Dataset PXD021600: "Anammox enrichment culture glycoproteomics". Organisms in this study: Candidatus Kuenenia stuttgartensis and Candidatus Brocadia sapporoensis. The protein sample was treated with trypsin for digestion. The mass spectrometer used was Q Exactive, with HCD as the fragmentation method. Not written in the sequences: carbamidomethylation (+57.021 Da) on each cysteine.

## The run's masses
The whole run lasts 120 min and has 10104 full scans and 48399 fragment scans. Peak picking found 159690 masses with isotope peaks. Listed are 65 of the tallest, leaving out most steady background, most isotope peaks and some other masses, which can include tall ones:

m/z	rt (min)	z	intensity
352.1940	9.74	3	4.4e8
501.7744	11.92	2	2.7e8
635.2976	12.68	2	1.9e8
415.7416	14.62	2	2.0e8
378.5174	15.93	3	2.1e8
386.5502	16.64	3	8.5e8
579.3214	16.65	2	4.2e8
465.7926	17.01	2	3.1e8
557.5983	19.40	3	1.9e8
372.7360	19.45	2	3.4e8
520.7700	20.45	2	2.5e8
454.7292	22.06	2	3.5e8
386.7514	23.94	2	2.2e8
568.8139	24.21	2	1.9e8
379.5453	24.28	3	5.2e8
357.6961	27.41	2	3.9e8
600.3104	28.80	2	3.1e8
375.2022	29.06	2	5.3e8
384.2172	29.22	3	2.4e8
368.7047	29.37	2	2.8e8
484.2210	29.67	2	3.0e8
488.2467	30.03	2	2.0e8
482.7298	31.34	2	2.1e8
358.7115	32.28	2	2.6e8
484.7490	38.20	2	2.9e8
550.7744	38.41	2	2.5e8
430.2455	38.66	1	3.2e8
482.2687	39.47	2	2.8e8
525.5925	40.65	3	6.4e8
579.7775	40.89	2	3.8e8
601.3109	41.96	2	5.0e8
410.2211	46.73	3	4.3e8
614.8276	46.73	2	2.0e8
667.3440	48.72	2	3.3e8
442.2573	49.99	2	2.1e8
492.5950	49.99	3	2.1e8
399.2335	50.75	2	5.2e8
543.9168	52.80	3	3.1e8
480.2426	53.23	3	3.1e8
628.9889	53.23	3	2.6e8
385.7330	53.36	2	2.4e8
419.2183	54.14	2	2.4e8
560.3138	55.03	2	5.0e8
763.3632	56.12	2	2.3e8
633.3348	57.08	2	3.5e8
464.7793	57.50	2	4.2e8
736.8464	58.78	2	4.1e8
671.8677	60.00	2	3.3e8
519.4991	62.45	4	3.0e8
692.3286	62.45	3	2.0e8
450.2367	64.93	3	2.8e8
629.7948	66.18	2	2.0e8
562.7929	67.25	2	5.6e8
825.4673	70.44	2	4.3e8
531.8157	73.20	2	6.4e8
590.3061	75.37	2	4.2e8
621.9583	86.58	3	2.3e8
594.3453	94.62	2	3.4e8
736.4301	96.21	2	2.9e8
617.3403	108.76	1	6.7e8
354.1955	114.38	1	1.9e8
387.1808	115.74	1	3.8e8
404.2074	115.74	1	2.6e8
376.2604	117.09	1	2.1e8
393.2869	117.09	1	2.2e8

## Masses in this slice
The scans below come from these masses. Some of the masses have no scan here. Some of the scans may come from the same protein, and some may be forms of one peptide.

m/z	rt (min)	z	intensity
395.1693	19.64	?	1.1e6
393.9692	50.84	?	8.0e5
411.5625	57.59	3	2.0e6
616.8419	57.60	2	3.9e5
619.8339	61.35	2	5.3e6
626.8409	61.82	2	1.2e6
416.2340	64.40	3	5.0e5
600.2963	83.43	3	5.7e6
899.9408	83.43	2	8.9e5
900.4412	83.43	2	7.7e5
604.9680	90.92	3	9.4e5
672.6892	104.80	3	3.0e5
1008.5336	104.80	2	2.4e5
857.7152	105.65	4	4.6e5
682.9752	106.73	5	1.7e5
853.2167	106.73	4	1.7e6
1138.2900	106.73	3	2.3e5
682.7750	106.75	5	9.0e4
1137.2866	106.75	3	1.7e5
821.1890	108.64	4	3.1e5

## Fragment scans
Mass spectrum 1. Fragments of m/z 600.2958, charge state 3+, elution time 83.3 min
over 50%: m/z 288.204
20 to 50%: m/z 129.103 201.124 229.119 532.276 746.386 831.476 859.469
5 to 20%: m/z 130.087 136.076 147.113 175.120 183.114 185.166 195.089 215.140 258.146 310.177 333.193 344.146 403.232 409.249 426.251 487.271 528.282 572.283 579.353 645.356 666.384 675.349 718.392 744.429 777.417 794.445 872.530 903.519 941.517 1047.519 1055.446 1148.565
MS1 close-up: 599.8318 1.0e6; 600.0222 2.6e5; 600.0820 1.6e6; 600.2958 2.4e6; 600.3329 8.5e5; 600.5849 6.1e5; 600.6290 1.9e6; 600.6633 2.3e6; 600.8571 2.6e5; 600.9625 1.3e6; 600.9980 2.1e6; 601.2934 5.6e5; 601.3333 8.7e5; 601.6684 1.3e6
Proposed peptide: LDDIGHTGMDVIEDIR, high
From: Probable transaldolase (fsaA, Q1Q794, Kuenenia stuttgartiensis)
Peak assignments: {"y1": 175.120, "y2": 288.204, "y3": 403.232, "y4": 532.276, "y5": 645.356, "y6": 744.429, "y9": 1047.519, "y10": 1148.565, "b2": 229.119, "b3": 344.146, "b10": 1055.446, "a2": 201.124, "GH internal": 195.089}
Further peaks fit a co-eluting peptide: LREEFALFQSGIVYK (3+), giving y1 147.113, y2 310.177, y3 409.249, b4 528.282, y5 579.353, y6 666.384, b5 675.349, b6 746.386, y7 794.445, b7 859.469, y8 941.517

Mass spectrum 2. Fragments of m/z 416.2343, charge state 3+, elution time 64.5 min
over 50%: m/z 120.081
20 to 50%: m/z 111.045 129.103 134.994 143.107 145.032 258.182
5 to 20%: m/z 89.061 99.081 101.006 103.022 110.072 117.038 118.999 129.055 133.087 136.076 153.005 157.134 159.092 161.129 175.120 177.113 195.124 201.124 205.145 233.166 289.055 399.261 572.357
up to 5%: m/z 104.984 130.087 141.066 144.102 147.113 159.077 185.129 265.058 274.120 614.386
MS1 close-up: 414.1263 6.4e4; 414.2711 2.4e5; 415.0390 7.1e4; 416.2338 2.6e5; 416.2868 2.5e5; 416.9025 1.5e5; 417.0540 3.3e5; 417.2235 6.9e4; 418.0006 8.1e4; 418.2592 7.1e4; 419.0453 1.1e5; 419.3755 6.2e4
Proposed peptide: unidentified

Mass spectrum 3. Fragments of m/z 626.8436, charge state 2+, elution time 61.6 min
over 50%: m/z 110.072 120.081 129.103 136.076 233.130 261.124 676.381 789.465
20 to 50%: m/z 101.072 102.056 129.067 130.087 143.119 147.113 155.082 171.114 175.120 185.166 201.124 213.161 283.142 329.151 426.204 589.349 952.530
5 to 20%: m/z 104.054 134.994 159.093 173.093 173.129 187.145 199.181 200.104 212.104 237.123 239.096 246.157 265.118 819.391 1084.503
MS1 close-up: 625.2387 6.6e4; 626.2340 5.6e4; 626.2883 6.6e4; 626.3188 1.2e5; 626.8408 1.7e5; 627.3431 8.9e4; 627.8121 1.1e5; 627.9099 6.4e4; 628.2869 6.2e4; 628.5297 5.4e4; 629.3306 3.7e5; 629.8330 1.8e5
Proposed peptide: AGATYISPFVGR(+14.02), medium
From: Probable transaldolase (fsaA, Q1Q794, Kuenenia stuttgartiensis), if the peptide is right
Peak assignments: {"y2": 246.157, "y5": 589.349, "y6": 676.381, "y7": 789.465, "y8": 952.530, "b2": 129.067, "b3": 200.104, "b4-18": 283.142, "a2": 101.072, "Imm-F": 120.081, "Imm-Y": 136.076}

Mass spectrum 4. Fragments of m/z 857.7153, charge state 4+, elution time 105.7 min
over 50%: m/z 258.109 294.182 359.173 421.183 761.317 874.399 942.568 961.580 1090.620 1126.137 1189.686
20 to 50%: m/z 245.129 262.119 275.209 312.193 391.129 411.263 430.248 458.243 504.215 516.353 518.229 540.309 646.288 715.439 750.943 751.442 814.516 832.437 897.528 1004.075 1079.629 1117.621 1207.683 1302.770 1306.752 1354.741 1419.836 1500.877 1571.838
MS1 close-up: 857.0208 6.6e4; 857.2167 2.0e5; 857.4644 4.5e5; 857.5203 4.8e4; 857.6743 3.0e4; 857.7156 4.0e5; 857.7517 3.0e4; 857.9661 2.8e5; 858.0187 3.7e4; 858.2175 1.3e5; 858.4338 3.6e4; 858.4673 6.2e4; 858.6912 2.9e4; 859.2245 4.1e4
Proposed peptide: DAALM(+15.99)GADISTIPFNVFNLLVQHPLTDAGIKK as its M+2 isotope, fairly high
From: Probable transaldolase (fsaA, Q1Q794, Kuenenia stuttgartiensis)
Peak assignments: {"y2": 275.209, "y5": 516.353, "y9": 942.568, "y10": 1079.629, "y11": 1207.683, "y12": 1306.752, "y13": 1419.836, "y16^2+": 897.528, "y18^2+": 1004.075, "y20^2+": 1126.137, "b3": 258.109, "b5": 518.229, "b7": 646.288, "b8": 761.317, "b9": 874.399, "y20-17^2+": 1117.621, "PF internal": 245.129, "FN internal": 262.119, "TIP-18 internal": 294.182, "TIP internal": 312.193, "PFN internal": 359.173, "M(+15.99)GAD internal": 391.129, "PFNV internal": 458.243}

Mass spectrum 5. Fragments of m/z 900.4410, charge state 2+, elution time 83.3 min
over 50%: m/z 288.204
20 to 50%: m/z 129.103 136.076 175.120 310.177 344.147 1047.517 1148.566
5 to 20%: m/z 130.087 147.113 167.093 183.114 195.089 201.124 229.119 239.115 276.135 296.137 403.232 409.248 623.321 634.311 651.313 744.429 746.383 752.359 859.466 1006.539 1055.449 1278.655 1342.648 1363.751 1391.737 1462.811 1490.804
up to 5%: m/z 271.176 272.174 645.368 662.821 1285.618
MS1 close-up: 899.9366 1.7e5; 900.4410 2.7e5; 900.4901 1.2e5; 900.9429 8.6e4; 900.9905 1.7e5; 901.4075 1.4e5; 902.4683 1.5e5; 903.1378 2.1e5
Proposed peptide: LDDIGHTGMDVIEDIR as its M+1 isotope, high
From: Probable transaldolase (fsaA, Q1Q794, Kuenenia stuttgartiensis)
Peak assignments: {"y1": 175.120, "y2": 288.204, "y3": 403.232, "y6": 744.429, "y9": 1047.517, "y10": 1148.566, "y11": 1285.618, "y12": 1342.648, "b2": 229.119, "b3": 344.147, "b6": 651.313, "b7": 752.359, "b10": 1055.449, "b12^2+": 634.311, "y2-17": 271.176, "y12-18^2+": 662.821, "a2": 201.124, "a6": 623.321, "GH-28 internal": 167.093, "GH internal": 195.089, "HT internal": 239.115, "GHT internal": 296.137}

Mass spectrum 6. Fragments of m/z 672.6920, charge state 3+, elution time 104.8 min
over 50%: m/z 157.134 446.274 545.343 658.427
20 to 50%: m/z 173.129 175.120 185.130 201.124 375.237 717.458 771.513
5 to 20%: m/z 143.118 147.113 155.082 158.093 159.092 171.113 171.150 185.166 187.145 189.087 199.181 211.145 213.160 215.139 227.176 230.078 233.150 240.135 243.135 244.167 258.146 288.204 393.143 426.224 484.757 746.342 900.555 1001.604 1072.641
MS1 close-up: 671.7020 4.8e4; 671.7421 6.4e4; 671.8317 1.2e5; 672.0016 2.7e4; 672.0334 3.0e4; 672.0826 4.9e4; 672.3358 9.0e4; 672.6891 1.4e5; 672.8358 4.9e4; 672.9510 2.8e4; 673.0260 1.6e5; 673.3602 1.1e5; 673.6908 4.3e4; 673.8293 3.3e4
Proposed peptide: AIYDNYGFATEIIVASIR, high
From: Probable transaldolase (fsaA, Q1Q794, Kuenenia stuttgartiensis)
Peak assignments: {"y1": 175.120, "y2": 288.204, "y3": 375.237, "y4": 446.274, "y5": 545.343, "y6": 658.427, "y7": 771.513, "y8": 900.555, "y9": 1001.604, "y10": 1072.641, "b2": 185.130, "y1-17": 158.093, "a2": 157.134, "VA-28 internal": 143.118, "VA internal": 171.113, "SI-28 internal": 173.129, "IV-28 internal": 185.166, "II-28 internal": 199.181, "SI internal": 201.124, "IV internal": 213.160, "EI-28 internal": 215.139, "II internal": 227.176, "DN internal": 230.078, "VAS-18 internal": 240.135, "EI internal": 243.135, "VAS internal": 258.146, "YDN internal": 393.143}

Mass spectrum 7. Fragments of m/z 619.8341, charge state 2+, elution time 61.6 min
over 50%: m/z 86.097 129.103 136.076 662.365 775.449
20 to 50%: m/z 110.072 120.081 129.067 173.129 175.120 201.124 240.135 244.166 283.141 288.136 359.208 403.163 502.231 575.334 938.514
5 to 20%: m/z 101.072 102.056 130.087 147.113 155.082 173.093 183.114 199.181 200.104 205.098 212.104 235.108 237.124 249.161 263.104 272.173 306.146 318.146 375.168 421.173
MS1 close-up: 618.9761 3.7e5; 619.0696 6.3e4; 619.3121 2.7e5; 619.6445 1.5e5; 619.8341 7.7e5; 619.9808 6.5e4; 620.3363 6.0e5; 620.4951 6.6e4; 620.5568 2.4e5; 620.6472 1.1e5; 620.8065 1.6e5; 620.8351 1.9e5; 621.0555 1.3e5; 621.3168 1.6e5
Proposed peptide: AGATYISPFVGR, high
From: Probable transaldolase (fsaA, Q1Q794, Kuenenia stuttgartiensis)
Peak assignments: {"y1": 175.120, "y5": 575.334, "y6": 662.365, "y7": 775.449, "y8": 938.514, "b2": 129.067, "b3": 200.104, "b4-18": 283.141, "a2": 101.072, "AT-18 internal": 155.082, "AT internal": 173.093, "IS-28 internal": 173.129, "IS-18 internal": 183.114, "IS internal": 201.124, "Imm-L/I": 86.097, "Imm-F": 120.081, "Imm-Y": 136.076}

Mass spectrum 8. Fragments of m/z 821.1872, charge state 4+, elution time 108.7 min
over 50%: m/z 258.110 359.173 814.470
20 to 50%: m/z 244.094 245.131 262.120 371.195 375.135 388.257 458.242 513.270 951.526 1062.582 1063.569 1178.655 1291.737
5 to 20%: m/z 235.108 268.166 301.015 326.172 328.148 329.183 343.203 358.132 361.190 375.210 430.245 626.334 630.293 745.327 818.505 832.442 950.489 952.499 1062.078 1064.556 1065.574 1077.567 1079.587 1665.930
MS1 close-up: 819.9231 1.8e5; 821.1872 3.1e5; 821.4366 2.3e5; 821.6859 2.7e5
Proposed peptide: DAALMGADISTIPFNVFNLLVQHPLTDAGIK, fairly high
From: Probable transaldolase (fsaA, Q1Q794, Kuenenia stuttgartiensis)
Peak assignments: {"y4": 388.257, "y8": 814.470, "y9": 951.526, "y10": 1079.587, "y11": 1178.655, "y12": 1291.737, "y15": 1665.930, "y19^2+": 1062.078, "b3": 258.110, "b4": 371.195, "b7": 630.293, "b8": 745.327, "GAD internal": 244.094, "LM internal": 245.131, "FN internal": 262.120, "PFN internal": 359.173, "FNV internal": 361.190, "MGAD internal": 375.135, "PFNV internal": 458.242, "y19^2+ isotope": 1062.582}

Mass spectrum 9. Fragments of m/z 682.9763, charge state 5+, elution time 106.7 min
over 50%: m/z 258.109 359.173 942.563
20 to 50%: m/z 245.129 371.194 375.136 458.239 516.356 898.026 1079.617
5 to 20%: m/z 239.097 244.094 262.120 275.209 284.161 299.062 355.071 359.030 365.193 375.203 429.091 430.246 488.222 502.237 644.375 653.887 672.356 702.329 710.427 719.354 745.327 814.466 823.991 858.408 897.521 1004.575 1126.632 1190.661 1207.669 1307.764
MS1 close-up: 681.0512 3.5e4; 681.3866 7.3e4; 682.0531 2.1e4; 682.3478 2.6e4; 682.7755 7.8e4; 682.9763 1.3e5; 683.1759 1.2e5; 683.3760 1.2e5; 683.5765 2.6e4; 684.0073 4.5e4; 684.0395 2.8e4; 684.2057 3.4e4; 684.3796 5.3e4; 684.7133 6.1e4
Compared with scan 8, the neutral mass is about 129.13 Da heavier. The peaks in common include scan 8's b3, b4 and b8. Shifted by that mass, divided by the ion's charge: that scan's y19^2+ to 1126.632 (y20^2+ here).
Proposed peptide: DAALMGADISTIPFN(+0.98)VFNLLVQHPLTDAGIKK, medium; alternatively DAALMGADISTIPFNVFNLLVQHPLTDAGIKK as its M+1 isotope, very low
Either deamidation, or the instrument picked a heavier isotope.
From: Probable transaldolase (fsaA, Q1Q794, Kuenenia stuttgartiensis)
Peak assignments (first sequence): {"y2": 275.209, "y5": 516.356, "y9": 942.563, "y10": 1079.617, "y11": 1207.669, "y12^2+": 653.887, "y13^2+": 710.427, "y15^2+": 823.991, "y16^2+": 897.521, "y18^2+": 1004.575, "y20^2+": 1126.632, "b3": 258.109, "b4": 371.194, "b5": 502.237, "b8": 745.327, "b9": 858.408, "y11-17": 1190.661, "GAD internal": 244.094, "PF internal": 245.129, "FN internal": 262.120, "VQH internal": 365.193, "MGAD internal": 375.136, "FNL internal": 375.203, "y16^2+ isotope": 898.026}

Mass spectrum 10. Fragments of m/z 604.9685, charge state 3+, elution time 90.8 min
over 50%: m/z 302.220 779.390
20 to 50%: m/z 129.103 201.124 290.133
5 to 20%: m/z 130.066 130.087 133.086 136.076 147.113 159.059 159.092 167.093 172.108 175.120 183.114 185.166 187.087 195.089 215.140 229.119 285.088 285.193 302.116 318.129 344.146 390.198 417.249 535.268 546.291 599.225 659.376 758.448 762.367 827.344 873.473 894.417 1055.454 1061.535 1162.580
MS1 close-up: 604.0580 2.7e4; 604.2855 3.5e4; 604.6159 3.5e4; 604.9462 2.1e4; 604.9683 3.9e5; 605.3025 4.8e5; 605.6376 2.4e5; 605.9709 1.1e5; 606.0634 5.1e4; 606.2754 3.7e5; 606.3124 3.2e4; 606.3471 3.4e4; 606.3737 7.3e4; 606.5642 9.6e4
Compared with scan 1, this peptide measures about 14.02 Da heavier. Recurring here: scan 1's b2, b3 and b10. Shifted by that mass: that scan's y2 to 302.220, y3 to 417.249, y4 to 546.291, y5 to 659.376, y6 to 758.448.
Proposed peptide: LDDIGHTGMDVIEDIR(+14.02), medium
From: Probable transaldolase (fsaA, Q1Q794, Kuenenia stuttgartiensis), if the peptide is right
Peak assignments: {"y2": 302.220, "y3": 417.249, "y4": 546.291, "y5": 659.376, "y6": 758.448, "y7": 873.473, "y9": 1061.535, "y10": 1162.580, "b2": 229.119, "b3": 344.146, "b10": 1055.454, "y1-17": 172.108, "y2-17": 285.193, "a2": 201.124, "GH-28 internal": 167.093, "GH internal": 195.089}

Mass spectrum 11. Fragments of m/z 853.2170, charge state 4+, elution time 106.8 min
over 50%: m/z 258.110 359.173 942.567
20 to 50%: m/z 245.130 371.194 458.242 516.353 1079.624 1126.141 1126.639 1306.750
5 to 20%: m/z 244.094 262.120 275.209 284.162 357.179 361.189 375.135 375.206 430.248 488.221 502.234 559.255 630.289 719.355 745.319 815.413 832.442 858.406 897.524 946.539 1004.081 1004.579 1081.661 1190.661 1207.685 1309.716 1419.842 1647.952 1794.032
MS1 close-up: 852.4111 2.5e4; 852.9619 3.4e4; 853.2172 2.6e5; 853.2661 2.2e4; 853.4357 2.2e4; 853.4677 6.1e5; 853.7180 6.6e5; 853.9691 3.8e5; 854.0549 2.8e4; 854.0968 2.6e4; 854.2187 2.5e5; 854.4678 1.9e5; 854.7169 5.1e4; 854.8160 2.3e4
Relative to scan 8, this peptide measures about 128.12 Da heavier. Recurring here: that scan's b3, b4, b7 and b8. Shifted by that mass: scan 8's y9 to 1079.624 (y10 here), y10 to 1207.685 (y11 here), y11 to 1306.750 (y12 here), y12 to 1419.842 (y13 here), y15 to 1794.032 (y16 here).
Proposed peptide: DAALMGADISTIPFNVFNLLVQHPLTDAGIKK, high
From: Probable transaldolase (fsaA, Q1Q794, Kuenenia stuttgartiensis)
Peak assignments: {"y2": 275.209, "y5": 516.353, "y9": 942.567, "y10": 1079.624, "y11": 1207.685, "y12": 1306.750, "y13": 1419.842, "y16": 1794.032, "y16^2+": 897.524, "y18^2+": 1004.081, "y20^2+": 1126.141, "b3": 258.110, "b4": 371.194, "b5": 502.234, "b6": 559.255, "b7": 630.289, "b8": 745.319, "b9": 858.406, "y11-17": 1190.661, "GAD internal": 244.094, "PF internal": 245.130, "FN internal": 262.120, "GADI internal": 357.179, "PFN internal": 359.173, "FNV internal": 361.189, "MGAD internal": 375.135, "FNL internal": 375.206, "PFNV internal": 458.242, "PFNVFN internal": 719.355, "y18^2+ isotope": 1004.579, "y20^2+ isotope": 1126.639}

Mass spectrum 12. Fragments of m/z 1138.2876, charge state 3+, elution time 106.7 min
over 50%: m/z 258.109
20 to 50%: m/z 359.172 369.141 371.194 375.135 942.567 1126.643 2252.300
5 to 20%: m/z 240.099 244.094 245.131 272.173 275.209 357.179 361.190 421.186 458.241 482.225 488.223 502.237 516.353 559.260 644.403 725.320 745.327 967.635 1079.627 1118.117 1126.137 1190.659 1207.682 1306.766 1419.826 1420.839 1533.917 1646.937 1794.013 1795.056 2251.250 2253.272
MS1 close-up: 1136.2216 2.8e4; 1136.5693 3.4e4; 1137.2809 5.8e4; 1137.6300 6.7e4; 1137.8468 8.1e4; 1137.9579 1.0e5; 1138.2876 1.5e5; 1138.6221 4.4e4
Proposed peptide: DAALMGADISTIPFNVFNLLVQHPLTDAGIKK as its M+3 isotope, fairly high
From: Probable transaldolase (fsaA, Q1Q794, Kuenenia stuttgartiensis)
Peak assignments: {"y2": 275.209, "y5": 516.353, "y9": 942.567, "y10": 1079.627, "y11": 1207.682, "y12": 1306.766, "y13": 1419.826, "y15": 1646.937, "y16": 1794.013, "y20": 2251.250, "y20^2+": 1126.137, "b3": 258.109, "b4": 371.194, "b5": 502.237, "b6": 559.260, "b8": 745.327, "y11-17": 1190.659, "b3-18": 240.099, "GAD internal": 244.094, "LM internal": 245.131, "GADI internal": 357.179, "PFN internal": 359.172, "FNV internal": 361.190, "MGAD internal": 375.135, "PFNV internal": 458.241, "y20^2+ isotope": 1126.643, "y13 isotope": 1420.839}

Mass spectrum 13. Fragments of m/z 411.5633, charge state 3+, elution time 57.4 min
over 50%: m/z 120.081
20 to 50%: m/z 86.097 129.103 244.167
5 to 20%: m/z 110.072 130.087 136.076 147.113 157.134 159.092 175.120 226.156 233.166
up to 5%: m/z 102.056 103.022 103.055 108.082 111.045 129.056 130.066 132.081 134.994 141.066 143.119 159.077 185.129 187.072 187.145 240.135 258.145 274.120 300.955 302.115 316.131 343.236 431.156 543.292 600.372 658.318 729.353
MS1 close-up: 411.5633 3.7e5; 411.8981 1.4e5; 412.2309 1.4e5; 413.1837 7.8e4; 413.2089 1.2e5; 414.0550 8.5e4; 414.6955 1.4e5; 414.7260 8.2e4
Proposed peptide: FLADWEKVPK, high
From: Probable transaldolase (fsaA, Q1Q794, Kuenenia stuttgartiensis)
Peak assignments: {"y1": 147.113, "y2": 244.167, "y3": 343.236, "y5": 600.372, "y1-18": 129.103, "y1-17": 130.087, "y2-18": 226.156, "a2": 233.166, "LA-28 internal": 157.134, "AD-28 internal": 159.077, "LA internal": 185.129, "AD internal": 187.072, "EK-18 internal": 240.135, "EK internal": 258.145, "DW-28 internal": 274.120, "DW internal": 302.115, "WE internal": 316.131, "DWE internal": 431.156, "WEKV internal": 543.292, "Imm-L/I": 86.097, "Imm-E": 102.056, "Imm-F": 120.081, "Imm-W": 159.092}

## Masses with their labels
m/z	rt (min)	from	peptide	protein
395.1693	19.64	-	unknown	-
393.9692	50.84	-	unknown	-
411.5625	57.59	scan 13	FLADWEKVPK	fsaA
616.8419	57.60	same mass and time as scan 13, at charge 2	FLADWEKVPK	fsaA
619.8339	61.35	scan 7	AGATYISPFVGR	fsaA
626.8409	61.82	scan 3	AGATYISPFVGR(+14.02) (uncertain)	fsaA, if the peptide is right
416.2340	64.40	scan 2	unknown	-
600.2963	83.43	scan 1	LDDIGHTGMDVIEDIR	fsaA
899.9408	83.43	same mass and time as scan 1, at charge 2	LDDIGHTGMDVIEDIR	fsaA
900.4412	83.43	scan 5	LDDIGHTGMDVIEDIR as its M+1 isotope	fsaA
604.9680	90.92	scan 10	LDDIGHTGMDVIEDIR(+14.02) (uncertain)	fsaA, if the peptide is right
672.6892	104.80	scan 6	AIYDNYGFATEIIVASIR	fsaA
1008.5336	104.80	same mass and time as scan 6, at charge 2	AIYDNYGFATEIIVASIR	fsaA
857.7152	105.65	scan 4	DAALM(+15.99)GADISTIPFNVFNLLVQHPLTDAGIKK as its M+2 isotope	fsaA
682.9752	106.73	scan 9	DAALMGADISTIPFN(+0.98)VFNLLVQHPLTDAGIKK (uncertain)	fsaA
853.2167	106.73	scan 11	DAALMGADISTIPFNVFNLLVQHPLTDAGIKK	fsaA
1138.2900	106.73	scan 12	DAALMGADISTIPFNVFNLLVQHPLTDAGIKK as its M+3 isotope	fsaA
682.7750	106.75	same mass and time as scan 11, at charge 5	DAALMGADISTIPFNVFNLLVQHPLTDAGIKK	fsaA
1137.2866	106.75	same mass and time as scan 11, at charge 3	DAALMGADISTIPFNVFNLLVQHPLTDAGIKK	fsaA
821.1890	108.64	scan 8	DAALMGADISTIPFNVFNLLVQHPLTDAGIK	fsaA

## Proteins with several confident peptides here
- Scans 1, 4, 5, 6, 7, 8, 9, 11, 12 and 13: 6 peptides of Probable transaldolase (fsaA, Q1Q794, Kuenenia stuttgartiensis). These scans cover residues 121-166 and 173-214 of its 215 residues. Scans 3 and 10 may belong here too.